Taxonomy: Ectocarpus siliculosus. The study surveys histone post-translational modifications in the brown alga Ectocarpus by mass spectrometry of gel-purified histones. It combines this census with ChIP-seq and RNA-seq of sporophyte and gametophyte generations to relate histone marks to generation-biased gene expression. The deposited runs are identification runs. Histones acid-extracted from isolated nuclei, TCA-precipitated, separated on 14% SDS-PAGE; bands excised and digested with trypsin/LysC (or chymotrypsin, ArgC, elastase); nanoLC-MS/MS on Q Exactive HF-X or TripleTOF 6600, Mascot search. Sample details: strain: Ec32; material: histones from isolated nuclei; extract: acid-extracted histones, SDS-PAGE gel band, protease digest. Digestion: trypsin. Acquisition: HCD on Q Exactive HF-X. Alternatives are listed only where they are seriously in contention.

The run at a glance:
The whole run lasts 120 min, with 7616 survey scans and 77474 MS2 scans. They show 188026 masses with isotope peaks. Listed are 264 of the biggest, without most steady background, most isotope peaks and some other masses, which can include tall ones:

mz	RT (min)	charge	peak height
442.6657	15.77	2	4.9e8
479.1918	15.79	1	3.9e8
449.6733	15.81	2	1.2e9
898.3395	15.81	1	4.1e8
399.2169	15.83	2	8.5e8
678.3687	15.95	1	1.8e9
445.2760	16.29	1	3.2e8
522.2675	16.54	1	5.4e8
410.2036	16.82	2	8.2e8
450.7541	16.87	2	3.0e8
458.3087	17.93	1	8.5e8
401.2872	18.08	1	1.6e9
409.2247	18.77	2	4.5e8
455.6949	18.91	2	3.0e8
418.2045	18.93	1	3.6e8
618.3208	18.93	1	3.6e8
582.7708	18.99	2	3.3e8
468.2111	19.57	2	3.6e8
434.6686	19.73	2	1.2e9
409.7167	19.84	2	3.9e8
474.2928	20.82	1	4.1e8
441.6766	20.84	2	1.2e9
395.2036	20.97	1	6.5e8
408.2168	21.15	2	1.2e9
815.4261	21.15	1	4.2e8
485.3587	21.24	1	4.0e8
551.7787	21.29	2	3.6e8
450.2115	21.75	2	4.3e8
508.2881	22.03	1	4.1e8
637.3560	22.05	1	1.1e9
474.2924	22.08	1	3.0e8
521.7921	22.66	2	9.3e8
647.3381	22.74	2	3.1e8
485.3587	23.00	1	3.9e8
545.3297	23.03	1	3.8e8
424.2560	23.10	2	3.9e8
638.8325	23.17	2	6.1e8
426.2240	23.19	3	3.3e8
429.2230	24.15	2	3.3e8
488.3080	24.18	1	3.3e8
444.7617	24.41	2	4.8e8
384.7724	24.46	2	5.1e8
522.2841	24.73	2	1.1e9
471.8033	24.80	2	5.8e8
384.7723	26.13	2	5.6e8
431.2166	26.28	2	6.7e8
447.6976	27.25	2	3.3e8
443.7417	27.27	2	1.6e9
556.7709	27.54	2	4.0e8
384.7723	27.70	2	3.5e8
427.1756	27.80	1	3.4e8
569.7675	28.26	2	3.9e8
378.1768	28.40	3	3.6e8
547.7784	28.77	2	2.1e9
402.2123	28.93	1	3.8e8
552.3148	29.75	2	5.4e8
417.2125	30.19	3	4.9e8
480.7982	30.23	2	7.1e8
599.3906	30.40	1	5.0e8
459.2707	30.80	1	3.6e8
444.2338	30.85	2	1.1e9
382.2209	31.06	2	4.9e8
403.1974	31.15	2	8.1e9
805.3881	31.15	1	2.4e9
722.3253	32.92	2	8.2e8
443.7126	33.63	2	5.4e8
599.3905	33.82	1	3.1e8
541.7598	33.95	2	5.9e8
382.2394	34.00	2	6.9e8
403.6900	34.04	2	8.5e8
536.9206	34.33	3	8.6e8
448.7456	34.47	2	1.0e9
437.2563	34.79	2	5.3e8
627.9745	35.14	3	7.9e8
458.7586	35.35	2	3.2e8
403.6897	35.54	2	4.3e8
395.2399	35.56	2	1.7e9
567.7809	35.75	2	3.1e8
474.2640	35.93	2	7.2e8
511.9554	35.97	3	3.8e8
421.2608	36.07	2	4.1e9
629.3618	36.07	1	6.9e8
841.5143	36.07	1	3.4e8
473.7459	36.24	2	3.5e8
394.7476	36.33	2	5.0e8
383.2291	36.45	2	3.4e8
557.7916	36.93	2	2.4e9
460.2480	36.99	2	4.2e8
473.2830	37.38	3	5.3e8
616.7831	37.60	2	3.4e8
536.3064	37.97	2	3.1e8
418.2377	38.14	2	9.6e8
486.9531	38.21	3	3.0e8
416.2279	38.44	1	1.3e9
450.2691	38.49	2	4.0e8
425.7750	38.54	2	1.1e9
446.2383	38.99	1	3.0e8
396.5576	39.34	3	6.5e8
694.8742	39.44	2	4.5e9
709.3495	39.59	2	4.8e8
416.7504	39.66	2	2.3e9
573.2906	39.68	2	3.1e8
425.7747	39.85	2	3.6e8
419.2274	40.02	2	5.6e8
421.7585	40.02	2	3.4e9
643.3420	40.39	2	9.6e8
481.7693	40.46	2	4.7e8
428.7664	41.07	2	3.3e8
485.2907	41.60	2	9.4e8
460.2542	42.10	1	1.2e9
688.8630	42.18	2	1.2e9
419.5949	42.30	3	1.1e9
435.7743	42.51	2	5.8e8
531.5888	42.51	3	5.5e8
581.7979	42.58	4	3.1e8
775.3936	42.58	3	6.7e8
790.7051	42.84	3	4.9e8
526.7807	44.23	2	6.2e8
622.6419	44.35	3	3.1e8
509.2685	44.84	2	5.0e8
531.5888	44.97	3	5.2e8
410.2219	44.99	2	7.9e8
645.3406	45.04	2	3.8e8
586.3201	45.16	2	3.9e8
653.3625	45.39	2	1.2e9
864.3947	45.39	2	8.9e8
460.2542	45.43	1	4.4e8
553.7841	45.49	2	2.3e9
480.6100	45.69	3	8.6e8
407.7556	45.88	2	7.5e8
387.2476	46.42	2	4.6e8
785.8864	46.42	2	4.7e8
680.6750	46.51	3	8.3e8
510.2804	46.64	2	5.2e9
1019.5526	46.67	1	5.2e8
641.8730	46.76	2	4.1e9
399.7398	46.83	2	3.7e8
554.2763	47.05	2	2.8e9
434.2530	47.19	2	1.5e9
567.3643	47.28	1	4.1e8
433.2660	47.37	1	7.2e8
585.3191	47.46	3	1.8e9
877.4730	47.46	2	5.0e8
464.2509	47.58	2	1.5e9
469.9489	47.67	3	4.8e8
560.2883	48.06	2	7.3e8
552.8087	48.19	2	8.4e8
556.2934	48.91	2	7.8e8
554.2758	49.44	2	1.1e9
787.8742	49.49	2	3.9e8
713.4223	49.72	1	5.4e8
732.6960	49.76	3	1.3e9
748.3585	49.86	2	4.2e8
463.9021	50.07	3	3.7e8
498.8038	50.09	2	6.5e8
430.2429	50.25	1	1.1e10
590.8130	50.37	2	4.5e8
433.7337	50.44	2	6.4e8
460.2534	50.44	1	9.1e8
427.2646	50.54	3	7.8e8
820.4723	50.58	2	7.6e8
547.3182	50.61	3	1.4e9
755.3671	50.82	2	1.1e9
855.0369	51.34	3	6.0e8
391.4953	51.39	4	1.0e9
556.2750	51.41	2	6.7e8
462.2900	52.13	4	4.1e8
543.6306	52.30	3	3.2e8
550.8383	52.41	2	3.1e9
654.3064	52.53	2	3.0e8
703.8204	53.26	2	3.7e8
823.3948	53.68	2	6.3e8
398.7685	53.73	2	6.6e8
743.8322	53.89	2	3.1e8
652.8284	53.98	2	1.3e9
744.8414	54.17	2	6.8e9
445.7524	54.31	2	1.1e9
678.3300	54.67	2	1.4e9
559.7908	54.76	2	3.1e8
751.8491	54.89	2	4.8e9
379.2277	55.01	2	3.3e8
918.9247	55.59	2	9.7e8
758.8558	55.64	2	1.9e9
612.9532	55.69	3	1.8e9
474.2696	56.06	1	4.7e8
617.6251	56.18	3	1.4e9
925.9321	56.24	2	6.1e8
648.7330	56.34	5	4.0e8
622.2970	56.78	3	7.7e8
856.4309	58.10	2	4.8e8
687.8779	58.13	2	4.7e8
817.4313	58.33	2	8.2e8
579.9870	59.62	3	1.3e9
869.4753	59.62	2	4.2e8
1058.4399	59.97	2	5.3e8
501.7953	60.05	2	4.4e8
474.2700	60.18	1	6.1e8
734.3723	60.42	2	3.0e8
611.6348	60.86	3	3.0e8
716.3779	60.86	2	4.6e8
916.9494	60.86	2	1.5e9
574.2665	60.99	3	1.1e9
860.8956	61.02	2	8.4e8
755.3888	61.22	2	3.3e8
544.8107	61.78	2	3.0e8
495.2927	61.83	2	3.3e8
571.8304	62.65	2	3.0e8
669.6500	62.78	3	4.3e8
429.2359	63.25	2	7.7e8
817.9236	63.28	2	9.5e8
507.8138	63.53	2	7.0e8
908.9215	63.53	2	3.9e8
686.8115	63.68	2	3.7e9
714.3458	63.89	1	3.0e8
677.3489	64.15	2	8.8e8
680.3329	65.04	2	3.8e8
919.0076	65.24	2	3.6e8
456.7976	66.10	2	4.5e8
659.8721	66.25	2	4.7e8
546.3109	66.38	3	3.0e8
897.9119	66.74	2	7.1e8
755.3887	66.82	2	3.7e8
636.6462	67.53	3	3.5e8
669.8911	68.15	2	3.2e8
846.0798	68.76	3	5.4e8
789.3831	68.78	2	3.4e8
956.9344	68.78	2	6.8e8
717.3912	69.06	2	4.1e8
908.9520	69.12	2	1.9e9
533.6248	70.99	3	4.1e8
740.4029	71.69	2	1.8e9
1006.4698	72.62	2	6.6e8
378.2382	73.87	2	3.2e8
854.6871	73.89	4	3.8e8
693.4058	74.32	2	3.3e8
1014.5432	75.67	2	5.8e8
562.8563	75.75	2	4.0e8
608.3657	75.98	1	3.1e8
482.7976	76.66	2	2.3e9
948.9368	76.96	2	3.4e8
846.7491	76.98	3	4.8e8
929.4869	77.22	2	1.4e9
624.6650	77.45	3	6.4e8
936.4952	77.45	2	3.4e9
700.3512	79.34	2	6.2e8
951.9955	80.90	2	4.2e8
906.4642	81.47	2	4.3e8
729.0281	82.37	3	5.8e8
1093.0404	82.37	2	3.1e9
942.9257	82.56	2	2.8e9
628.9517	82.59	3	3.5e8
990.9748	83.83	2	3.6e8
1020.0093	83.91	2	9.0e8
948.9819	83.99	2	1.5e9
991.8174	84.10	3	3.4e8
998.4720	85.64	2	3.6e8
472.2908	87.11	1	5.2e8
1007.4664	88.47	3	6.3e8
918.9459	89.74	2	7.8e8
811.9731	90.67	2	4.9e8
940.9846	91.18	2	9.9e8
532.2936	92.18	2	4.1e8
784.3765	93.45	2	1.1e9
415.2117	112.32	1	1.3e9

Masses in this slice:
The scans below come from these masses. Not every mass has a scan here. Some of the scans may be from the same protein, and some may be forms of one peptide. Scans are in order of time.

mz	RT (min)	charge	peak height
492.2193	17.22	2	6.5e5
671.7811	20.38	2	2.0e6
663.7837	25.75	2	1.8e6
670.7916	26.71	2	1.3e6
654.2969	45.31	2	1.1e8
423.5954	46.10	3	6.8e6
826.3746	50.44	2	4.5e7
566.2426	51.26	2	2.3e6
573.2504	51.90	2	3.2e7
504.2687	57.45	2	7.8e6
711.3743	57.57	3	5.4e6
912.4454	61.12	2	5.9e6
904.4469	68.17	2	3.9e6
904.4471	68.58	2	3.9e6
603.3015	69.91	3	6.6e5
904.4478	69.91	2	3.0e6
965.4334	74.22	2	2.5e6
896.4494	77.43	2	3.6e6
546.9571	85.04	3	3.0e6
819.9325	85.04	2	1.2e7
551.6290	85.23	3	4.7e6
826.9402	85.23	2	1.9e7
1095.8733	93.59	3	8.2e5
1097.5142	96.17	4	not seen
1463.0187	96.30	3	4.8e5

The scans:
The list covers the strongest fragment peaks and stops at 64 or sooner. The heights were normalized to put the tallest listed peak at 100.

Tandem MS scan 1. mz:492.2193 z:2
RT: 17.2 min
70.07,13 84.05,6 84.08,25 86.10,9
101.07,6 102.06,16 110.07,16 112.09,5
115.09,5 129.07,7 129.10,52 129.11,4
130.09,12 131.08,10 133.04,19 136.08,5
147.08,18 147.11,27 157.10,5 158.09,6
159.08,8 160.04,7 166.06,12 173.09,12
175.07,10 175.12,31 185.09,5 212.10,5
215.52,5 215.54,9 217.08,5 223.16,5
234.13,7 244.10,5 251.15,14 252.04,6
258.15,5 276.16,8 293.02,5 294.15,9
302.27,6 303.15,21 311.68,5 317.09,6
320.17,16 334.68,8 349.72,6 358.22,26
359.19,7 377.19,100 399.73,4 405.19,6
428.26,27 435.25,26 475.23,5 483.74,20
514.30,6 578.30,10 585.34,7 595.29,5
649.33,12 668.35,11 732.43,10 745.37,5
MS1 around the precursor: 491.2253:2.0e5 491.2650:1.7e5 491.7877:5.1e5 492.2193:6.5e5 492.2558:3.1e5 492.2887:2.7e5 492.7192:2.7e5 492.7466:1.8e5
Possible peptides:
  SSC[+57.0215]AGQVM[+15.9949]K, probability 80%
Source protein: Ferredoxin (petF, D1J717), if the peptide is right
Identified fragments:
* 84.05 = imm Q-NH3
* 84.08 = imm K-NH3
* 101.07 = imm Q
* 129.10 = y1-H2O+
* 130.09 = y1-NH3+
* 133.04 = imm C(cam)
* 147.08 = a2+
* 147.11 = y1+
* 175.07 = b2+
* 294.15 = y2+
* 317.09 = b3-H2O+
* 405.19 = y7++
* 514.30 = y5-CH4SO+
* 578.30 = y5+
* 585.34 = y6-CH4SO+
* 649.33 = y6+
* 745.37 = y7-CH4SO+

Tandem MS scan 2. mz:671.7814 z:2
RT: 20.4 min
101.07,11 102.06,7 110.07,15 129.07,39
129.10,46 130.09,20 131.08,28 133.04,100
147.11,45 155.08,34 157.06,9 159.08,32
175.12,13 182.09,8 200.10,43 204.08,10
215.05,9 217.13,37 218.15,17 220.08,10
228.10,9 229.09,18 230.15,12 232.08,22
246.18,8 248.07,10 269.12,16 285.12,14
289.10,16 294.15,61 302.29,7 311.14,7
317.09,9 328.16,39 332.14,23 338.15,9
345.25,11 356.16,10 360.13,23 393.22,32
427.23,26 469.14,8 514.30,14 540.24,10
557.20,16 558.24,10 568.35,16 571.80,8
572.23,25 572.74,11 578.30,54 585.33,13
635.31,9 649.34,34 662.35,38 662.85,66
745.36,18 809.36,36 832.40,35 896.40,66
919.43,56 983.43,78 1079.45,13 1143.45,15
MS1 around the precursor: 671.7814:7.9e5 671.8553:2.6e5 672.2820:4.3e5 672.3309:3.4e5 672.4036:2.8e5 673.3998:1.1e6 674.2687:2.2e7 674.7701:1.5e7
Possible peptides:
  AGAC[+57.0215]SSC[+57.0215]AGQVM[+15.9949]K, probability 99%
Source protein: Ferredoxin (petF, D1J717)
Identified fragments:
* 101.07 = a2+
* 129.07 = b2+
* 129.10 = y1-H2O+
* 130.09 = y1-NH3+
* 133.04 = imm C(cam)
* 147.11 = y1+
* 182.09 = b3-H2O+
* 200.10 = b3+
* 230.15 = y2-CH4SO+
* 289.10 = int(GAC[+57.0215])
* 294.15 = y2+
* 332.14 = a4+
* 360.13 = b4+
* 393.22 = y3+
* 514.30 = y5-CH4SO+
* 540.24 = y10-CH4SO++
* 572.23 = y10++
* 578.30 = y5+
* 585.33 = y6-CH4SO+
* 649.34 = y6+
* 745.36 = y7-CH4SO+
* 809.36 = y7+
* 832.40 = y8-CH4SO+
* 896.40 = y8+
* 919.43 = y9-CH4SO+
* 983.43 = y9+
* 1143.45 = y10+

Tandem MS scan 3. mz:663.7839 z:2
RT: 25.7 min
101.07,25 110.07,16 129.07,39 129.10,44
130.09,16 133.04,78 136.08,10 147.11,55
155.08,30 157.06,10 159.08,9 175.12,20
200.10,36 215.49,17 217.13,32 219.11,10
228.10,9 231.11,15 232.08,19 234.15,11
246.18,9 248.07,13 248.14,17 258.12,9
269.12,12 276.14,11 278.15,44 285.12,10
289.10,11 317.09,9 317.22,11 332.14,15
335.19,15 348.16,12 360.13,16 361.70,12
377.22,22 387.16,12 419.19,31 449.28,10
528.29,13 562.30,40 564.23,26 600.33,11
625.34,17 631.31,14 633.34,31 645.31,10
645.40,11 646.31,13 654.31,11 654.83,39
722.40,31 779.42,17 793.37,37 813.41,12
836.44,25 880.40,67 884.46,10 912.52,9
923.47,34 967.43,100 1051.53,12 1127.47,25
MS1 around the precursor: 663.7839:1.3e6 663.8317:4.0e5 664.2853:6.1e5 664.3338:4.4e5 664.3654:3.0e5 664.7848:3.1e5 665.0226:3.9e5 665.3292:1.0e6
Relative to scan 2, this peptide measures about 15.99 Da lighter. Shared peaks include scan 2's b2+, b3+, b4+ and y1+. Moved by the same mass: that scan's y2+ to 278.15, y3+ to 377.22, y5+ to 562.30, y6+ to 633.34, y7+ to 793.37.
Possible peptides:
  AGAC[+57.0215]SSC[+57.0215]AGQVMK, probability 99%
Source protein: Ferredoxin (petF, D1J717)
Identified fragments:
* 101.07 = a2+
* 129.07 = b2+
* 129.10 = y1-H2O+
* 130.09 = y1-NH3+
* 133.04 = imm C(cam)
* 147.11 = y1+
* 200.10 = b3+
* 232.08 = int(AC[+57.0215])
* 248.07 = int(C[+57.0215]S)
* 278.15 = y2+
* 289.10 = int(GAC[+57.0215])
* 332.14 = a4+
* 360.13 = b4+
* 377.22 = y3+
* 562.30 = y5+
* 564.23 = y10++
* 633.34 = y6+
* 793.37 = y7+
* 880.40 = y8+
* 967.43 = y9+
* 1127.47 = y10+

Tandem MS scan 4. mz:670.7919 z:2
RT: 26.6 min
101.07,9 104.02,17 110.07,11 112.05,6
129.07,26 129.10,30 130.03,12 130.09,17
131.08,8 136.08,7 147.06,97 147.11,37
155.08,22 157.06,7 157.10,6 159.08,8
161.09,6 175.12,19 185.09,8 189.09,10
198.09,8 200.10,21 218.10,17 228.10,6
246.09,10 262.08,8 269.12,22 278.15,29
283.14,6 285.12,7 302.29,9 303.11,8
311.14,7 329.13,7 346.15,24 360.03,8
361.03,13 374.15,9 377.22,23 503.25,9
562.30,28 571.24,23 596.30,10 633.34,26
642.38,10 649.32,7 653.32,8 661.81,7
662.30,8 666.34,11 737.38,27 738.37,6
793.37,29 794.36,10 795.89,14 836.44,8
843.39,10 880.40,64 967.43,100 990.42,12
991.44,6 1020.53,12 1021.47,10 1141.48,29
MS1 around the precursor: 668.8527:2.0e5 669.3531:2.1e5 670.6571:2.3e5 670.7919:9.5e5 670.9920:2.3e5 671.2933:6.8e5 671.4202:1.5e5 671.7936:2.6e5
Relative to scan 3, this peptide measures about 14.02 Da heavier. Shared peaks include scan 3's y1+, y2+, y3+, y5+, y6+, y7+, y8+ and y9+. Shifted by that mass, divided by the ion's charge: that scan's b4+ to 374.15, y10+ to 1141.48, y10++ to 571.24.
Possible peptides:
  AGAC[+71.0371]SSC[+57.0215]AGQVMK, probability 90%
Source protein: Ferredoxin (petF, D1J717)
Identified fragments:
* 101.07 = a2+
* 129.07 = b2+
* 129.10 = y1-H2O+
* 130.09 = y1-NH3+
* 147.11 = y1+
* 200.10 = b3+
* 218.10 = int(AC[+71.0371]-CO)
* 246.09 = int(AC[+71.0371])
* 262.08 = int(C[+71.0371]S)
* 278.15 = y2+
* 303.11 = int(GAC[+71.0371])
* 346.15 = a4+
* 374.15 = b4+
* 377.22 = y3+
* 562.30 = y5+
* 571.24 = y10++
* 633.34 = y6+
* 793.37 = y7+
* 880.40 = y8+
* 967.43 = y9+
* 1141.48 = y10+

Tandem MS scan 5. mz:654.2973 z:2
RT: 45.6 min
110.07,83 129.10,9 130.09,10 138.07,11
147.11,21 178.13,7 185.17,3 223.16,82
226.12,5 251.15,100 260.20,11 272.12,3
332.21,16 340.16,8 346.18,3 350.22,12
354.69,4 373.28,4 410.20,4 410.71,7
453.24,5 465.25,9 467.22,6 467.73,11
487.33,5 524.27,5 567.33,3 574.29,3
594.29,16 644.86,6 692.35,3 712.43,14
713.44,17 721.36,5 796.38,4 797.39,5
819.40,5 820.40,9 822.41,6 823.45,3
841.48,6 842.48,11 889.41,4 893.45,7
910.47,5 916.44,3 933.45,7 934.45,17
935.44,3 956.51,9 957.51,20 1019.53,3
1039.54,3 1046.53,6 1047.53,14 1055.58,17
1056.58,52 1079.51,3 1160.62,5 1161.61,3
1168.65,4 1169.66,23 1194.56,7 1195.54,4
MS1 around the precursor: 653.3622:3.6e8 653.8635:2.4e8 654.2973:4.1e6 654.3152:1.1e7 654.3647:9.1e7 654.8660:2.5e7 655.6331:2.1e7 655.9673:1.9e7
Possible peptides: none found
Some peaks fit a peptide that may have been co-isolated: HLVDEPQNLIK, 2+, precursor 653.36. Ions: y1+ 147.11, b2+ 251.15, y2+ 260.20, b3+ 350.22, y3+ 373.28, b4+ 465.25, y4+ 487.33, b5+ 594.29, y6+ 712.43, b7+ 819.40, y7+ 841.48, b8+ 933.45, y8+ 956.51, b9+ 1046.53, y9+ 1055.58, y10+ 1168.65

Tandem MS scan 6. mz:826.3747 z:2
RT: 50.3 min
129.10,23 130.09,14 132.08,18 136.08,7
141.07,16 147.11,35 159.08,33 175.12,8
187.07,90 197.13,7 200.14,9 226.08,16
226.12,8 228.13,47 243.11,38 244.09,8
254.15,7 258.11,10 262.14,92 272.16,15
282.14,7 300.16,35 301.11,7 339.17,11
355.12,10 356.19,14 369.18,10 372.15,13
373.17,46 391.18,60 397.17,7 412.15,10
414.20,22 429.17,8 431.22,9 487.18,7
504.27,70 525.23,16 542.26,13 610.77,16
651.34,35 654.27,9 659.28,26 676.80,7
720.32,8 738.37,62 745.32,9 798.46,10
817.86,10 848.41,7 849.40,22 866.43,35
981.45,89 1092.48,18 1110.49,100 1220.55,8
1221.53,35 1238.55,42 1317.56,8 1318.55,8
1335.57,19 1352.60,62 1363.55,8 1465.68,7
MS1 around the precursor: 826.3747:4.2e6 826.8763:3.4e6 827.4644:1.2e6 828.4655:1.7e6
Possible peptides:
  GEINQEDQSFLEDK, probability 99%
Source protein: Ferredoxin (petF, D1J717)
Identified fragments:
* 129.10 = y1-H2O+
* 130.09 = y1-NH3+
* 147.11 = y1+
* 159.08 = a2+
* 187.07 = b2+
* 200.14 = int(IN-CO)
* 228.13 = int(IN)
* 243.11 = int(NQ)
* 244.09 = int(DQ)
* 258.11 = int(QE)
* 262.14 = y2+
* 272.16 = a3+
* 282.14 = b3-H2O+
* 300.16 = b3+
* 356.19 = int(INQ)
* 372.15 = int(NQE)
* 373.17 = y3-H2O+
* 391.18 = y3+
* 397.17 = b4-NH3+
* 414.20 = b4+
* 487.18 = int(NQED)
* 504.27 = y4+
* 525.23 = b5-NH3+
* 542.26 = b5+
* 610.77 = y10-H2O++
* 651.34 = y5+
* 654.27 = b6-NH3+
* 676.80 = y11++
* 738.37 = y6+
* 817.86 = precursor-NH3++
* 848.41 = y7-H2O+
* 849.40 = y7-NH3+
* 866.43 = y7+
* 981.45 = y8+
* 1092.48 = y9-H2O+
* 1110.49 = y9+
* 1220.55 = y10-H2O+
* 1221.53 = y10-NH3+
* 1238.55 = y10+
* 1335.57 = y11-NH3+
* 1352.60 = y11+
* 1465.68 = y12+

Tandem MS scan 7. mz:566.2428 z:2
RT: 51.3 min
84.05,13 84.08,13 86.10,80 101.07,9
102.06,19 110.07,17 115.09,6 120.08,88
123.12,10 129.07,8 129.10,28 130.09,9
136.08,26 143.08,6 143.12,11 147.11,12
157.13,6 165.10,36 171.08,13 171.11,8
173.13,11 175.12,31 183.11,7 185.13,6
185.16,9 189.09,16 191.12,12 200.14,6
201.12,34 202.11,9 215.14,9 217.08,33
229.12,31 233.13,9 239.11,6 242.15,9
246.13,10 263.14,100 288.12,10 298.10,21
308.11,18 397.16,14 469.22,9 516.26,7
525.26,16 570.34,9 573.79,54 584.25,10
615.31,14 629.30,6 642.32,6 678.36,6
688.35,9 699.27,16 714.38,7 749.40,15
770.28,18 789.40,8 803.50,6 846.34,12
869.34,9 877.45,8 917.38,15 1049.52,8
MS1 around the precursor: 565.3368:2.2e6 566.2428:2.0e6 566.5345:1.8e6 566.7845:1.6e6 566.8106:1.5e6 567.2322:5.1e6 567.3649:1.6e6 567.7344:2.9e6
Possible peptides:
  C[+57.0215]HVEEDVPF, probability 95%
Source protein: Ferredoxin (petF, D1J717)
Identified fragments:
* 84.05 = imm E-H2O
* 102.06 = imm E
* 110.07 = imm H
* 120.08 = imm F
* 263.14 = y2+
* 298.10 = b2+
* 397.16 = b3+
* 770.28 = b6+
* 869.34 = b7+

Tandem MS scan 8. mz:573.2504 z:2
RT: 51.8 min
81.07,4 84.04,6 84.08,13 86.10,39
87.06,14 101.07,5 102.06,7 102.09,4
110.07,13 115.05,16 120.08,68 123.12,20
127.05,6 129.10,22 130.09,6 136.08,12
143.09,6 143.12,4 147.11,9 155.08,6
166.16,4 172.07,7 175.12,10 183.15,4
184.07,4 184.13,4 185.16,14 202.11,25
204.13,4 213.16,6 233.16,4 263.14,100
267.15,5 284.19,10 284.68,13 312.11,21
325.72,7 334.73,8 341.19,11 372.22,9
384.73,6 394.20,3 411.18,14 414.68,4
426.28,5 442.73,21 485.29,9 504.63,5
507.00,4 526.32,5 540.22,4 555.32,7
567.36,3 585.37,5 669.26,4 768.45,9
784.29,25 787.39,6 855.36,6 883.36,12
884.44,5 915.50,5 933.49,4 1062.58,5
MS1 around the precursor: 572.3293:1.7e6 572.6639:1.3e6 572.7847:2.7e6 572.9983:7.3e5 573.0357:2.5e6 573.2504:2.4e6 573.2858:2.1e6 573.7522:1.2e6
Compared with scan 7, the neutral mass is about 14.02 Da heavier. Shared peaks include scan 7's y2+. Moved by the same mass: that scan's b2+ to 312.11, b3+ to 411.18, b6+ to 784.29, b7+ to 883.36.
Possible peptides:
  C[+71.0371]HVEEDVPF, probability 75%
Source protein: Ferredoxin (petF, D1J717), if the peptide is right
Identified fragments:
* 84.04 = imm E-H2O
* 102.06 = imm E
* 110.07 = imm H
* 120.08 = imm F
* 263.14 = y2+
* 312.11 = b2+
* 411.18 = b3+
* 540.22 = b4+
* 669.26 = b5+
* 784.29 = b6+
* 855.36 = a7+
* 883.36 = b7+

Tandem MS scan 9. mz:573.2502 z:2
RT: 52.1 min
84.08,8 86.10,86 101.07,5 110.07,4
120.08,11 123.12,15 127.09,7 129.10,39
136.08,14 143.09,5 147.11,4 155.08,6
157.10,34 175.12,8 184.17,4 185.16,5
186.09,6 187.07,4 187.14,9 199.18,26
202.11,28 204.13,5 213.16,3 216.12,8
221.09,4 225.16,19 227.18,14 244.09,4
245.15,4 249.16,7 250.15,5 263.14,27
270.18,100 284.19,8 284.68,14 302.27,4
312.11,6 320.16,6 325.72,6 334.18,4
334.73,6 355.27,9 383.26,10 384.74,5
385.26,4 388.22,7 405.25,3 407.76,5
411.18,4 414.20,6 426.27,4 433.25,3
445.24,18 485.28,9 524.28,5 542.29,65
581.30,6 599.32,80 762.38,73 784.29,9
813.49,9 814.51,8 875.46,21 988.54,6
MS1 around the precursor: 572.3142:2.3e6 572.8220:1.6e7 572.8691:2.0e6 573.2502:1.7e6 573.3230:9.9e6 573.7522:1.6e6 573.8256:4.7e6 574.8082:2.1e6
Possible peptides:
  C[+71.0371]HVEEDVPF, probability 25%
Source protein: Ferredoxin (petF, D1J717), if the peptide is right
Identified fragments:
* 110.07 = imm H
* 120.08 = imm F
* 263.14 = y2+
* 312.11 = b2+
* 411.18 = b3+
* 784.29 = b6+

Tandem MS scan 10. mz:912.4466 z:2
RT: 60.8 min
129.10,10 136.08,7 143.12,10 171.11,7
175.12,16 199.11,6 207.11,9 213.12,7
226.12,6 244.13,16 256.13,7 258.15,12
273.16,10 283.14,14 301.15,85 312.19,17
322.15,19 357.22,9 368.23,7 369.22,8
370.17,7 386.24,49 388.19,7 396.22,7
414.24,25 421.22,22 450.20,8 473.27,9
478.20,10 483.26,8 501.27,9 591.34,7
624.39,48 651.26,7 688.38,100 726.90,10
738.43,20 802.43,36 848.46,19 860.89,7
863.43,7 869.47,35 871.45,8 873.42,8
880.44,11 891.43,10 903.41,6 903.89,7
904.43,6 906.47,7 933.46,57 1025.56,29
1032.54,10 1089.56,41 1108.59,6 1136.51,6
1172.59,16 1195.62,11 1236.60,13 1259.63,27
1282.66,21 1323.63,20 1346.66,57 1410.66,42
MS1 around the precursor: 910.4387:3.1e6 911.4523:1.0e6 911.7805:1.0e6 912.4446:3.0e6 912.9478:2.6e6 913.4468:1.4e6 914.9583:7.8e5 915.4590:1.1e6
Possible peptides:
  SGVGISSM[+15.9949]GVMNPGLVM[+15.9949]R, probability 99%
Source protein: V-type proton ATPase proteolipid subunit (Esi_0091_0095, D7G8S5)
Identified fragments:
* 143.12 = int(GI-CO)
* 171.11 = int(GI)
* 175.12 = y1+
* 226.12 = b3-H2O+
* 244.13 = b3+
* 273.16 = a4+
* 283.14 = b4-H2O+
* 301.15 = b4+
* 322.15 = y2+
* 357.22 = y3-CH4SO+
* 386.24 = a5+
* 396.22 = b5-H2O+
* 414.24 = b5+
* 421.22 = y3+
* 473.27 = a6+
* 483.26 = b6-H2O+
* 501.27 = b6+
* 591.34 = y5+
* 624.39 = y6-CH4SO+
* 688.38 = y6+
* 738.43 = y7-CH4SO+
* 802.43 = y7+
* 863.43 = a10+
* 869.47 = y8-CH4SO+
* 873.42 = b10-H2O+
* 880.44 = precursor-CH4SO++
* 891.43 = b10+
* 933.46 = y8+
* 1025.56 = y10-CH4SO+
* 1032.54 = y9+
* 1089.56 = y10+
* 1136.51 = b12+
* 1172.59 = y11-CH4SO+
* 1236.60 = y11+
* 1259.63 = y12-CH4SO+
* 1323.63 = y12+
* 1346.66 = y13-CH4SO+
* 1410.66 = y13+

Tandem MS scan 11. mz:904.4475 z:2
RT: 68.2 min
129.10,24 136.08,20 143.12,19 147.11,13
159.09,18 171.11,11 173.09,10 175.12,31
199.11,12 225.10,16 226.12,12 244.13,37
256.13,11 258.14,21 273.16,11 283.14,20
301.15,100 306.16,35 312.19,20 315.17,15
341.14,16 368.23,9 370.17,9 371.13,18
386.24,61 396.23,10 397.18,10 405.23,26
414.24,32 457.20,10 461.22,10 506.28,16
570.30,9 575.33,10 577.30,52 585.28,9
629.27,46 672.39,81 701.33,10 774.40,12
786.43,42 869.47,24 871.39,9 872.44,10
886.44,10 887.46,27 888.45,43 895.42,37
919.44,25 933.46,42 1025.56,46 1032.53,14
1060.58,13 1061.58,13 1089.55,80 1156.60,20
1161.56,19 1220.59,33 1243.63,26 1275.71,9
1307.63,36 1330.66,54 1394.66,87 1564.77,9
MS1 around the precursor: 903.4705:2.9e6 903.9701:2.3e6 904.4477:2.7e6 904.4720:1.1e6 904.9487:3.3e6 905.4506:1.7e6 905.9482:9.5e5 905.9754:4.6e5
Against scan 10, the neutral mass is about 16.00 Da lighter. Shared peaks include that scan's b3+, b4+, b5+, y1+, y8+, y9+ and y10+. Moved by the same mass: that scan's y2+ to 306.16, y3+ to 405.23, y5+ to 575.33, y6+ to 672.39, y7+ to 786.43.
Possible peptides:
  SGVGISSMGVM[+15.9949]NPGLVMR, probability 99%
Source protein: V-type proton ATPase proteolipid subunit (Esi_0091_0095, D7G8S5)
Identified fragments:
* 143.12 = int(GI-CO)
* 171.11 = int(GI)
* 175.12 = y1+
* 226.12 = b3-H2O+
* 244.13 = b3+
* 258.14 = int(GIS)
* 273.16 = a4+
* 283.14 = b4-H2O+
* 301.15 = b4+
* 306.16 = y2+
* 386.24 = a5+
* 396.23 = b5-H2O+
* 405.23 = y3+
* 414.24 = b5+
* 575.33 = y5+
* 672.39 = y6+
* 701.33 = b8-H2O+
* 786.43 = y7+
* 869.47 = y8-CH4SO+
* 933.46 = y8+
* 1025.56 = y10-CH4SO+
* 1032.53 = y9+
* 1089.55 = y10+
* 1156.60 = y11-CH4SO+
* 1220.59 = y11+
* 1243.63 = y12-CH4SO+
* 1307.63 = y12+
* 1330.66 = y13-CH4SO+
* 1394.66 = y13+
* 1564.77 = y15+

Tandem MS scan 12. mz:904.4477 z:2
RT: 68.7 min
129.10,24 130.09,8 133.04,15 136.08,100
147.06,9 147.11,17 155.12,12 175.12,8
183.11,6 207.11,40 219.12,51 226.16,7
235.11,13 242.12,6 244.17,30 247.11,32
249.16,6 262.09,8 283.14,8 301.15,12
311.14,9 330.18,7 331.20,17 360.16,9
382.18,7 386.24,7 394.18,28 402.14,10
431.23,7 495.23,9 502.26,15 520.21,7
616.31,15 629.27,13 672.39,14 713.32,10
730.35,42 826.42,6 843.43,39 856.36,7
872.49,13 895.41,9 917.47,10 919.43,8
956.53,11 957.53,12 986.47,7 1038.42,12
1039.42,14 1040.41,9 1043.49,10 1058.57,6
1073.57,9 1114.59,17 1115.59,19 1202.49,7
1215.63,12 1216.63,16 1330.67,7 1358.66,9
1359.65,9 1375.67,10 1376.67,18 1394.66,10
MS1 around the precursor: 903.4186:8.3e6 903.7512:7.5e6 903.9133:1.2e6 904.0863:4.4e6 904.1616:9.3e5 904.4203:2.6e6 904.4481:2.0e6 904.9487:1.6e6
Same precursor as scan 11. A modification may sit on another residue here, which would move the fragments between the two sites. Shared peaks include scan 11's b4+, y1+, y6+ and y13+.
Possible peptides:
  SGVGISSM[+15.9949]GVMNPGLVMR, probability 90%
Source protein: V-type proton ATPase proteolipid subunit (Esi_0091_0095, D7G8S5)
Identified fragments:
* 175.12 = y1+
* 283.14 = b4-H2O+
* 301.15 = b4+
* 672.39 = y6+
* 917.47 = y8+
* 1073.57 = y10+
* 1330.67 = y13-CH4SO+
* 1376.67 = y13-H2O+
* 1394.66 = y13+
Likely co-fragmented peptide: M[+15.9949]VFTSSADGGSYIC[+57.0215]TGTLLNNGNSPK, 3+, precursor 903.08. Ions: y1+ 147.11, y2+ 244.17, b2+ 247.11, y3+ 331.20, b3+ 394.18, b4+ 495.23, y5+ 502.26, y6+ 616.31, y7+ 730.35, y8+ 843.43, y11+ 1114.59, y12+ 1215.63, y13+ 1375.67

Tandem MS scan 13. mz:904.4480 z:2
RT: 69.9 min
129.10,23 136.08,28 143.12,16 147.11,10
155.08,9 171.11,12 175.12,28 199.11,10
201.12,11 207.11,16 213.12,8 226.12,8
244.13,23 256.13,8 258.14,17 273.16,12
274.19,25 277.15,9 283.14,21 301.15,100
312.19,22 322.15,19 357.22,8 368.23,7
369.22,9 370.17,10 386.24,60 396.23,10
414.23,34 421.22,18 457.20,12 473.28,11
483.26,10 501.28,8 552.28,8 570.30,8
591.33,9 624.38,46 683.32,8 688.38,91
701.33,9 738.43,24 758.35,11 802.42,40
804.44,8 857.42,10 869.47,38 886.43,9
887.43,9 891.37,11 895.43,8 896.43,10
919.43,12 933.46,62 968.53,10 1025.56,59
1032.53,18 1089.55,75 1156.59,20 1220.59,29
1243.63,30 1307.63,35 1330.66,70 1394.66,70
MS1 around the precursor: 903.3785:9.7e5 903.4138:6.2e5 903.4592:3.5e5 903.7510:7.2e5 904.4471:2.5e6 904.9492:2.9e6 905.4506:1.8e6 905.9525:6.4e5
Same precursor as scan 12. A modification may sit on another residue here, which would move the fragments between the two sites. Shared peaks include that scan's b4+, y1+ and y13+.
Possible peptides:
  SGVGISSMGVMNPGLVM[+15.9949]R, probability 99%
Source protein: V-type proton ATPase proteolipid subunit (Esi_0091_0095, D7G8S5)
Identified fragments:
* 143.12 = int(GI-CO)
* 155.08 = int(PG)
* 171.11 = int(GI)
* 175.12 = y1+
* 201.12 = int(IS)
* 226.12 = b3-H2O+
* 244.13 = b3+
* 258.14 = int(GIS)
* 273.16 = a4+
* 283.14 = b4-H2O+
* 301.15 = b4+
* 322.15 = y2+
* 357.22 = y3-CH4SO+
* 386.24 = a5+
* 396.23 = b5-H2O+
* 414.23 = b5+
* 421.22 = y3+
* 483.26 = b6-H2O+
* 591.33 = y5+
* 624.38 = y6-CH4SO+
* 688.38 = y6+
* 701.33 = b8-H2O+
* 738.43 = y7-CH4SO+
* 758.35 = b9-H2O+
* 802.42 = y7+
* 857.42 = b10-H2O+
* 869.47 = y8-CH4SO+
* 933.46 = y8+
* 968.53 = y9-CH4SO+
* 1025.56 = y10-CH4SO+
* 1032.53 = y9+
* 1089.55 = y10+
* 1156.59 = y11-CH4SO+
* 1220.59 = y11+
* 1243.63 = y12-CH4SO+
* 1307.63 = y12+
* 1330.66 = y13-CH4SO+
* 1394.66 = y13+

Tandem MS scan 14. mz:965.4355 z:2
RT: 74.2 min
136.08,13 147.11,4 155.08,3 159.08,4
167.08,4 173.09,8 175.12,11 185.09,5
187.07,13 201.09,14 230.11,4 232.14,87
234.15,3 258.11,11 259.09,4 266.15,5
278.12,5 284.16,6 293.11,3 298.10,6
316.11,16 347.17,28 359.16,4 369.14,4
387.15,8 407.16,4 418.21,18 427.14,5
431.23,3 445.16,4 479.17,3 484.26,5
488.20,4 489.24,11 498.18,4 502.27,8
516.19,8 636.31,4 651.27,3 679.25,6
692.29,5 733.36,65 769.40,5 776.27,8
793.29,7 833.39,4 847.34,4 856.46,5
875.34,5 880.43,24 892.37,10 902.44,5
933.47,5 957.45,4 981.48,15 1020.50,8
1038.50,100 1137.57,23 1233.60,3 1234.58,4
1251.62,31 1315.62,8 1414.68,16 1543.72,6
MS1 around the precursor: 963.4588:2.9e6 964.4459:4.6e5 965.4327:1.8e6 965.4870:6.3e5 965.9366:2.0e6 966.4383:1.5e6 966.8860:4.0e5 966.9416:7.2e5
Possible peptides: unknown

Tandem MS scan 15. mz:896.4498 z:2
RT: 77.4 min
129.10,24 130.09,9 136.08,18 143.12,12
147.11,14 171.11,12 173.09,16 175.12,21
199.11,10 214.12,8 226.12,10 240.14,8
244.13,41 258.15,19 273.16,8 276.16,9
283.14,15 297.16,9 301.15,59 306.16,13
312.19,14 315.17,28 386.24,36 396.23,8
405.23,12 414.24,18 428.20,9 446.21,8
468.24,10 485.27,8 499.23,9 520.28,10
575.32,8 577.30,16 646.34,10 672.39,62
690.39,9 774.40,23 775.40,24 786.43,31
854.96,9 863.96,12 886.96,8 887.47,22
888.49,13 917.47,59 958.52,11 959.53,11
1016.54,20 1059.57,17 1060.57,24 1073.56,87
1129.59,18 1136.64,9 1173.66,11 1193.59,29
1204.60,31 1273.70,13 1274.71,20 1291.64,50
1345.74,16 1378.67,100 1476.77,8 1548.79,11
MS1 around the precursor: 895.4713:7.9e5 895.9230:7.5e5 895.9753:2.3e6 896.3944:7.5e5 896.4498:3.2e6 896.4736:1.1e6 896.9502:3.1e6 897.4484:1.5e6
Relative to scan 11, this peptide measures about 16.00 Da lighter. Shared peaks include scan 11's b3+, b4+, b5+, y1+, y2+, y3+, y6+ and y7+. Moved by the same mass: scan 11's y8+ to 917.47, y9+ to 1016.54, y10+ to 1073.56, y11+ to 1204.60, y12+ to 1291.64.
Possible peptides:
  SGVGISSMGVMNPGLVMR, probability 99%
Source protein: V-type proton ATPase proteolipid subunit (Esi_0091_0095, D7G8S5)
Identified fragments:
* 143.12 = int(GI-CO)
* 171.11 = int(GI)
* 175.12 = y1+
* 214.12 = int(GVG)
* 226.12 = b3-H2O+
* 240.14 = int(GIS-H2O)
* 244.13 = b3+
* 258.15 = int(GIS)
* 273.16 = a4+
* 283.14 = b4-H2O+
* 301.15 = b4+
* 306.16 = y2+
* 396.23 = b5-H2O+
* 405.23 = y3+
* 414.24 = b5+
* 672.39 = y6+
* 786.43 = y7+
* 917.47 = y8+
* 1016.54 = y9+
* 1073.56 = y10+
* 1204.60 = y11+
* 1291.64 = y12+
* 1378.67 = y13+
* 1548.79 = y15+
Likely co-fragmented peptide: TAAAMATLTALGAAAEVEK, 2+, precursor 895.47. Ions: y1+ 147.11, b2+ 173.09, y2+ 276.16, b4+ 315.17, b5+ 446.21, y6+ 646.34, y8+ 774.40, y10+ 958.52, y11+ 1059.57, y13+ 1273.70

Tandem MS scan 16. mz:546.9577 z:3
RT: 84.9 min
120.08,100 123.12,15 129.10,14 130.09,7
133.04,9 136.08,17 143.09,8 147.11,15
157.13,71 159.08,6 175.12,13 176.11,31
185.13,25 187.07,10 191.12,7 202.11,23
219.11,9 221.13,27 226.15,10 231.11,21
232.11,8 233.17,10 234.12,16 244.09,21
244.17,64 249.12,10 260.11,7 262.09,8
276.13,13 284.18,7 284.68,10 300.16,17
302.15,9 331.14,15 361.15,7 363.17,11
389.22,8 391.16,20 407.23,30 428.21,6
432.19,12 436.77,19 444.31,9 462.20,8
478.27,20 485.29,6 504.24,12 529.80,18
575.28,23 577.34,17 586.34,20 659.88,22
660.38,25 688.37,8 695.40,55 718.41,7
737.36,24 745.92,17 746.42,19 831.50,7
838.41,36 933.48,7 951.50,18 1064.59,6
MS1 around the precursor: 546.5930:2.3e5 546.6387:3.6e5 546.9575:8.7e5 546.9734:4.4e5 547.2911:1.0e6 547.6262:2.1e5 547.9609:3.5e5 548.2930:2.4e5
Possible peptides:
  ALDAGFILTC[+57.0215]VAYPK, probability 99%
Source protein: Ferredoxin (petF, D1J717)
Identified fragments:
* 120.08 = imm F
* 129.10 = y1-H2O+
* 130.09 = y1-NH3+
* 133.04 = imm C(cam)
* 136.08 = imm Y
* 147.11 = y1+
* 157.13 = a2+
* 159.08 = int(DA-CO)
* 185.13 = b2+
* 187.07 = int(DA)
* 226.15 = y2-H2O+
* 232.11 = int(C[+57.0215]V-CO)
* 244.09 = int(DAG)
* 244.17 = y2+
* 260.11 = int(C[+57.0215]V)
* 262.09 = int(TC[+57.0215])
* 276.13 = int(AGF)
* 300.16 = b3+
* 331.14 = int(C[+57.0215]VA)
* 361.15 = int(TC[+57.0215]V)
* 389.22 = y3-H2O+
* 391.16 = int(DAGF)
* 407.23 = y3+
* 428.21 = b5+
* 432.19 = int(TC[+57.0215]VA)
* 478.27 = y4+
* 575.28 = b6+
* 577.34 = y5+
* 688.37 = b7+
* 737.36 = y6+
* 838.41 = y7+
* 933.48 = y8-H2O+
* 951.50 = y8+
* 1064.59 = y9+

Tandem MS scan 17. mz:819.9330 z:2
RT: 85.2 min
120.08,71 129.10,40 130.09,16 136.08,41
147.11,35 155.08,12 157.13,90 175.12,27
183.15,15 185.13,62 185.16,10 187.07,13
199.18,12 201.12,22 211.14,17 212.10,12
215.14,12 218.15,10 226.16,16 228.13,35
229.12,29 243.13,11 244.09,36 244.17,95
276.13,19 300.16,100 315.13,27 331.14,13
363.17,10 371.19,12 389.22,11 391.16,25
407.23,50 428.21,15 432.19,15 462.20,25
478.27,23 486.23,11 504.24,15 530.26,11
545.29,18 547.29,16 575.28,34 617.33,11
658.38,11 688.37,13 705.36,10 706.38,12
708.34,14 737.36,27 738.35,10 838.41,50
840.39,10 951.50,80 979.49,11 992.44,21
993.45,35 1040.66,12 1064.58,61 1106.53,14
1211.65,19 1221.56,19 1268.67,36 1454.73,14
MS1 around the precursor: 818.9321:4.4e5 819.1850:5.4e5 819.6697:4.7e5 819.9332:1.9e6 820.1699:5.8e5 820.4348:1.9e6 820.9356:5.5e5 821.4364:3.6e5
The same neutral mass as scan 16, at another charge and at about the same time. Recurring here: scan 16's y1+, y2+, y3+, y4+, y6+, y7+, y8+ and y9+.
Possible peptides:
  ALDAGFILTC[+57.0215]VAYPK, probability 99%
Source protein: Ferredoxin (petF, D1J717)
Identified fragments:
* 120.08 = imm F
* 129.10 = y1-H2O+
* 130.09 = y1-NH3+
* 136.08 = imm Y
* 147.11 = y1+
* 157.13 = a2+
* 185.13 = b2+
* 187.07 = int(DA)
* 201.12 = int(LD-CO)
* 215.14 = int(LT)
* 226.16 = y2-H2O+
* 229.12 = int(LD)
* 244.09 = int(DAG)
* 244.17 = y2+
* 276.13 = int(AGF)
* 300.16 = b3+
* 331.14 = int(C[+57.0215]VA)
* 371.19 = b4+
* 389.22 = y3-H2O+
* 391.16 = int(DAGF)
* 407.23 = y3+
* 428.21 = b5+
* 432.19 = int(TC[+57.0215]VA)
* 478.27 = y4+
* 547.29 = a6+
* 575.28 = b6+
* 688.37 = b7+
* 737.36 = y6+
* 838.41 = y7+
* 951.50 = y8+
* 1064.58 = y9+
* 1211.65 = y10+
* 1268.67 = y11+
* 1454.73 = y13+

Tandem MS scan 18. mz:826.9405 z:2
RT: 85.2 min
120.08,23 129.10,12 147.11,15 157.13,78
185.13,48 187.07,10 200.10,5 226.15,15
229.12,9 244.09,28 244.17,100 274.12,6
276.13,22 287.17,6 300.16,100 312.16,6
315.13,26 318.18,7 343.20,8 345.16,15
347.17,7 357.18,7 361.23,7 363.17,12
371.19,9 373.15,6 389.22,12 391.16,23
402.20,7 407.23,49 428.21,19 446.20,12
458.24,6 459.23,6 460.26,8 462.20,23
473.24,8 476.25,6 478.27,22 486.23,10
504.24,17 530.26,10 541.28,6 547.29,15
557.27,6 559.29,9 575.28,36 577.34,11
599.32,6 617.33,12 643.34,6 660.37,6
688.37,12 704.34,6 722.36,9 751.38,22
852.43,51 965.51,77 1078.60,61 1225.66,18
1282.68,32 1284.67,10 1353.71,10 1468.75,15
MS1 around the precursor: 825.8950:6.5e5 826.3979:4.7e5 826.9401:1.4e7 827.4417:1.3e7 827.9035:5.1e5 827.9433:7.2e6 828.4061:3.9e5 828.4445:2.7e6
Relative to scan 17, this peptide measures about 14.02 Da heavier. The peaks in common include that scan's b4+, b5+, b6+, b7+, y1+, y2+, y3+ and y4+. Shifted by that mass: scan 17's y6+ to 751.38, y7+ to 852.43, y8+ to 965.51, y9+ to 1078.60, y10+ to 1225.66.
Possible peptides:
  ALDAGFILTC[+71.0371]VAYPK, probability 90%
Source protein: Ferredoxin (petF, D1J717)
Identified fragments:
* 120.08 = imm F
* 129.10 = y1-H2O+
* 147.11 = y1+
* 157.13 = a2+
* 185.13 = b2+
* 187.07 = int(DA)
* 226.15 = y2-H2O+
* 229.12 = int(LD)
* 244.09 = int(DAG)
* 244.17 = y2+
* 274.12 = int(C[+71.0371]V)
* 276.13 = int(AGF)
* 300.16 = b3+
* 318.18 = int(GFI)
* 343.20 = a4+
* 345.16 = int(C[+71.0371]VA)
* 371.19 = b4+
* 391.16 = int(DAGF)
* 407.23 = y3+
* 428.21 = b5+
* 446.20 = int(TC[+71.0371]VA)
* 460.26 = y4-H2O+
* 478.27 = y4+
* 547.29 = a6+
* 557.27 = b6-H2O+
* 575.28 = b6+
* 577.34 = y5+
* 660.37 = a7+
* 688.37 = b7+
* 751.38 = y6+
* 852.43 = y7+
* 965.51 = y8+
* 1078.60 = y9+
* 1225.66 = y10+
* 1282.68 = y11+
* 1353.71 = y12+
* 1468.75 = y13+

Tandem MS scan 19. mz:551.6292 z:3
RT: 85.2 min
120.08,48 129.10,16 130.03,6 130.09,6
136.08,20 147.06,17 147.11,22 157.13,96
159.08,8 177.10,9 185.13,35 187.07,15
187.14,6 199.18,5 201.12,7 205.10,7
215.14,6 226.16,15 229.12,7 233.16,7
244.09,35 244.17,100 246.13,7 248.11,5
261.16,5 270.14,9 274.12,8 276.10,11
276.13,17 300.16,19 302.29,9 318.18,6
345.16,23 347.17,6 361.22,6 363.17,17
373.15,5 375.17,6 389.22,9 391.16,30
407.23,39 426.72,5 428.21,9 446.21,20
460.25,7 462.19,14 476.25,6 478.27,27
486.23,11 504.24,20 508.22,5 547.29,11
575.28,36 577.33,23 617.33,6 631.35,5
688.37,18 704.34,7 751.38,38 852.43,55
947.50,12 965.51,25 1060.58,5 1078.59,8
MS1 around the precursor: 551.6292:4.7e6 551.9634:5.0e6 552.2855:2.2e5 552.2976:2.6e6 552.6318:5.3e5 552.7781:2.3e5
The same neutral mass as scan 18, in a different charge state and at about the same time. The peaks in common include scan 18's y2+, y3+, y4+, y5+, y6+, y7+, y8+ and y9+.
Possible peptides:
  ALDAGFILTC[+71.0371]VAYPK, probability 90%
Source protein: Ferredoxin (petF, D1J717)
Identified fragments:
* 120.08 = imm F
* 129.10 = y1-H2O+
* 130.09 = y1-NH3+
* 136.08 = imm Y
* 147.11 = y1+
* 157.13 = a2+
* 159.08 = int(DA-CO)
* 177.10 = int(GF-CO)
* 185.13 = b2+
* 187.07 = int(DA)
* 187.14 = int(LT-CO)
* 201.12 = int(LD-CO)
* 205.10 = int(GF)
* 215.14 = int(LT)
* 226.16 = y2-H2O+
* 229.12 = int(LD)
* 233.16 = int(FI-CO)
* 244.09 = int(DAG)
* 244.17 = y2+
* 246.13 = int(C[+71.0371]V-CO)
* 248.11 = int(TC[+71.0371]-CO)
* 261.16 = int(FI)
* 274.12 = int(C[+71.0371]V)
* 276.10 = int(TC[+71.0371])
* 276.13 = int(AGF)
* 300.16 = b3+
* 318.18 = int(GFI)
* 345.16 = int(C[+71.0371]VA)
* 375.17 = int(TC[+71.0371]V)
* 389.22 = y3-H2O+
* 391.16 = int(DAGF)
* 407.23 = y3+
* 426.72 = y7++
* 428.21 = b5+
* 446.21 = int(TC[+71.0371]VA)
* 460.25 = y4-H2O+
* 478.27 = y4+
* 508.22 = int(C[+71.0371]VAY)
* 547.29 = a6+
* 575.28 = b6+
* 577.33 = y5+
* 688.37 = b7+
* 751.38 = y6+
* 852.43 = y7+
* 947.50 = y8-H2O+
* 965.51 = y8+
* 1060.58 = y9-H2O+
* 1078.59 = y9+

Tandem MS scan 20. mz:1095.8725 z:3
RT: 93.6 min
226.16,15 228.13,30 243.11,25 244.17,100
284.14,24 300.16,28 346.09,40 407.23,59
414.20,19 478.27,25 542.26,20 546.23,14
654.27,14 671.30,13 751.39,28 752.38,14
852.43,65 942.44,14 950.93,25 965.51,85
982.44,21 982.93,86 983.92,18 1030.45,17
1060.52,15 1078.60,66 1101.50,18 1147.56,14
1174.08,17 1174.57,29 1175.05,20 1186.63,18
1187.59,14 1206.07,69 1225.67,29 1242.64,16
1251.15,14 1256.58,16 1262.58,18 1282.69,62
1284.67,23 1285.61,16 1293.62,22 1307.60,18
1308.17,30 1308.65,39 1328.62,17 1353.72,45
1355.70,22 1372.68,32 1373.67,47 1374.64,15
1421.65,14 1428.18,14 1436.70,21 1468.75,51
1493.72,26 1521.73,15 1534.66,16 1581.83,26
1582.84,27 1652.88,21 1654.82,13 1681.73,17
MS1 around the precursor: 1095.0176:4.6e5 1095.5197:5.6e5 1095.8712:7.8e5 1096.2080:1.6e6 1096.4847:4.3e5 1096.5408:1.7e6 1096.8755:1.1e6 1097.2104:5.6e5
Compared with scan 18, this peptide measures about 1632.73 Da heavier. The peaks in common include that scan's y6+, y7+, y8+, y9+, y10+, y11+, y12+ and y13+.
Possible peptides:
  GEINQEDQSFLEDKALDAGFILTC[+71.0371]VAYPK, probability 75%
Source protein: Ferredoxin (petF, D1J717), if the peptide is right
Identified fragments:
* 226.16 = y2-H2O+
* 228.13 = int(IN)
* 243.11 = int(NQ)
* 244.17 = y2+
* 300.16 = b3+
* 407.23 = y3+
* 414.20 = b4+
* 478.27 = y4+
* 542.26 = b5+
* 654.27 = b6-NH3+
* 671.30 = b6+
* 751.39 = y6+
* 852.43 = y7+
* 965.51 = y8+
* 1078.60 = y9+
* 1186.63 = y21++
* 1225.67 = y10+
* 1282.69 = y11+
* 1308.17 = y23++
* 1353.72 = y12+
* 1372.68 = y24++
* 1428.18 = y25-NH3++
* 1436.70 = y25++
* 1468.75 = y13+
* 1493.72 = y26++
* 1521.73 = b27++
* 1581.83 = y14+
* 1582.84 = y14+ isotope
* 1652.88 = y15+

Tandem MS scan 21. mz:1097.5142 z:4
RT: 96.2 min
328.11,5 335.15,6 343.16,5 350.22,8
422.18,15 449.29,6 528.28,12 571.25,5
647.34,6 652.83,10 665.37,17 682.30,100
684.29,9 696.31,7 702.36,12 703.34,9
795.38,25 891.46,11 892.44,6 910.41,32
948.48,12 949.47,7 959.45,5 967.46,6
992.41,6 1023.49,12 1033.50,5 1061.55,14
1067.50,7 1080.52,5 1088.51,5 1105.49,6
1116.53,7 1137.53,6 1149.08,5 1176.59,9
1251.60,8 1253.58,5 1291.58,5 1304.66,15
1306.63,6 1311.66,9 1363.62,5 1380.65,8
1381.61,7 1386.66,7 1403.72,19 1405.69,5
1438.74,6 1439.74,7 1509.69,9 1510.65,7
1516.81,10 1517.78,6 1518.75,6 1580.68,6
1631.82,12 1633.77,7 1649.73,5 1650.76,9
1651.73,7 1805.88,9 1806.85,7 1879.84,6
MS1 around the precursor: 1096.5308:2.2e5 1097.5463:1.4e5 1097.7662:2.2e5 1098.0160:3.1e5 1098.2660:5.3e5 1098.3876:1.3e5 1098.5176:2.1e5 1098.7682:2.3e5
Possible peptides:
  VHLVSEPEGIDQVIDC[+71.0371]PDDVYILDAAEENNLDLPYSC[+57.0215]R, probability 90%
Source protein: Ferredoxin (petF, D1J717)
Identified fragments:
* 328.11 = int(PDD)
* 335.15 = y2+
* 343.16 = int(DQV)
* 350.22 = b3+
* 422.18 = y3+
* 449.29 = b4+
* 647.34 = b6-H2O+
* 652.83 = b12++
* 665.37 = b6+
* 682.30 = y5+
* 702.36 = b13++
* 795.38 = y6+
* 891.46 = b8+
* 910.41 = y7+
* 948.48 = b9+
* 1023.49 = y8+
* 1061.55 = b10+
* 1116.53 = b20++
* 1137.53 = y9+
* 1176.59 = b11+
* 1251.60 = y10+
* 1291.58 = y22++
* 1304.66 = b12+
* 1363.62 = y11-NH3+
* 1380.65 = y11+
* 1403.72 = b13+
* 1509.69 = y12+
* 1516.81 = b14+
* 1580.68 = y13+
* 1631.82 = b15+
* 1651.73 = y14+
* 1805.88 = b16+
* 1879.84 = y16+

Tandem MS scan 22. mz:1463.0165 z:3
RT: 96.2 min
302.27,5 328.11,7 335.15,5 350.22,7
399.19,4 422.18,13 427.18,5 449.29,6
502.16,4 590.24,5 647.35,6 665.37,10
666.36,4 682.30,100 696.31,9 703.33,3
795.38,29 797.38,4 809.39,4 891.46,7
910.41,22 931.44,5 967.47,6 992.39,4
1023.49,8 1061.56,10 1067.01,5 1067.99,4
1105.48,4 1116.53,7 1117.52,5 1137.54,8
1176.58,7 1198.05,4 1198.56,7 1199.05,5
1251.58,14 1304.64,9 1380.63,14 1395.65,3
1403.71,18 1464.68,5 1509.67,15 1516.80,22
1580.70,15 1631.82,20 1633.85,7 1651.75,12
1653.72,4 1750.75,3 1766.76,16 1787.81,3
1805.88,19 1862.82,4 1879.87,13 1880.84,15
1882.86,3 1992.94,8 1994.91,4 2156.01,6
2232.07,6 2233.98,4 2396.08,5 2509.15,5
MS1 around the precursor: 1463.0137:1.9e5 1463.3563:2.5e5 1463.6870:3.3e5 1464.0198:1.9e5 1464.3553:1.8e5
Same neutral mass as scan 21, in a different charge state and at about the same time. The peaks in common include scan 21's y8+, y9+, y10+, y11+, y12+, y13+, y14+ and y16+.
Possible peptides:
  VHLVSEPEGIDQVIDC[+71.0371]PDDVYILDAAEENNLDLPYSC[+57.0215]R, probability 90%
Source protein: Ferredoxin (petF, D1J717)
Identified fragments:
* 328.11 = int(PDD)
* 335.15 = y2+
* 350.22 = b3+
* 422.18 = y3+
* 427.18 = int(PDDV)
* 449.29 = b4+
* 502.16 = int(DC[+71.0371]PD)
* 590.24 = int(PDDVY)
* 647.35 = b6-H2O+
* 665.37 = b6+
* 682.30 = y5+
* 703.33 = int(PDDVYI)
* 795.38 = y6+
* 891.46 = b8+
* 910.41 = y7+
* 931.44 = y16-H2O++
* 1023.49 = y8+
* 1061.56 = b10+
* 1067.01 = b19++
* 1116.53 = b20++
* 1137.54 = y9+
* 1176.58 = b11+
* 1198.05 = b21++
* 1198.56 = b21++ isotope
* 1251.58 = y10+
* 1304.64 = b12+
* 1380.63 = y11+
* 1395.65 = b25-NH3++
* 1403.71 = b13+
* 1509.67 = y12+
* 1516.80 = b14+
* 1580.70 = y13+
* 1631.82 = b15+
* 1651.75 = y14+
* 1766.76 = y15+
* 1787.81 = b32-H2O++
* 1805.88 = b16+
* 1862.82 = y16-NH3+
* 1879.87 = y16+
* 1992.94 = y17+
* 2156.01 = y18+
* 2232.07 = b20+

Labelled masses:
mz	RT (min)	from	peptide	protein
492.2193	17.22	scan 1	SSC[+57.0215]AGQVM[+15.9949]K (uncertain)	petF, if the peptide is right
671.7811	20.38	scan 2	AGAC[+57.0215]SSC[+57.0215]AGQVM[+15.9949]K	petF
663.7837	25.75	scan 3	AGAC[+57.0215]SSC[+57.0215]AGQVMK	petF
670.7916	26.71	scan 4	AGAC[+71.0371]SSC[+57.0215]AGQVMK	petF
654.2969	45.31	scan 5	not assigned	-
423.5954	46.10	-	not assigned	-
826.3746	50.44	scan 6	GEINQEDQSFLEDK	petF
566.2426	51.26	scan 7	C[+57.0215]HVEEDVPF	petF
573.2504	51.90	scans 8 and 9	C[+71.0371]HVEEDVPF (uncertain)	petF, if the peptide is right
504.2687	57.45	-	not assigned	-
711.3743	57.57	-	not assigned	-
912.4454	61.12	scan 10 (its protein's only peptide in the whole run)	SGVGISSM[+15.9949]GVMNPGLVM[+15.9949]R	V-type proton ATPase proteolipid subunit (D7G8S5) (rests on one peptide)
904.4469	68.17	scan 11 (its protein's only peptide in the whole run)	SGVGISSMGVM[+15.9949]NPGLVMR	V-type proton ATPase proteolipid subunit (D7G8S5) (rests on one peptide)
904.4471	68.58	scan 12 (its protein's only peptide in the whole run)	SGVGISSM[+15.9949]GVMNPGLVMR	V-type proton ATPase proteolipid subunit (D7G8S5) (rests on one peptide)
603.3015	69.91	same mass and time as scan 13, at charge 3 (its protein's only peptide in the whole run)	SGVGISSMGVMNPGLVM[+15.9949]R	V-type proton ATPase proteolipid subunit (D7G8S5) (rests on one peptide)
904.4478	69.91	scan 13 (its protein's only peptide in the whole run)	SGVGISSMGVMNPGLVM[+15.9949]R	V-type proton ATPase proteolipid subunit (D7G8S5) (rests on one peptide)
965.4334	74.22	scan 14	not assigned	-
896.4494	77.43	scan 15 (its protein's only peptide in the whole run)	SGVGISSMGVMNPGLVMR	V-type proton ATPase proteolipid subunit (D7G8S5) (rests on one peptide)
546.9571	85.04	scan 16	ALDAGFILTC[+57.0215]VAYPK	petF
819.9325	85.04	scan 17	ALDAGFILTC[+57.0215]VAYPK	petF
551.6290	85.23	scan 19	ALDAGFILTC[+71.0371]VAYPK	petF
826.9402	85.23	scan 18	ALDAGFILTC[+71.0371]VAYPK	petF
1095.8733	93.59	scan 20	GEINQEDQSFLEDKALDAGFILTC[+71.0371]VAYPK (uncertain)	petF, if the peptide is right
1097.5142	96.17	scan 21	VHLVSEPEGIDQVIDC[+71.0371]PDDVYILDAAEENNLDLPYSC[+57.0215]R	petF
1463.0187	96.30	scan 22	VHLVSEPEGIDQVIDC[+71.0371]PDDVYILDAAEENNLDLPYSC[+57.0215]R	petF

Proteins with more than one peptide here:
- Scans 2, 3, 4, 6, 7, 16, 17, 18, 19, 21 and 22: 5 peptides of Ferredoxin (petF, D1J717). These scans cover residues 7-86 and 93-101 of its 101 residues. Scans 1, 8, 9 and 20 may belong here too.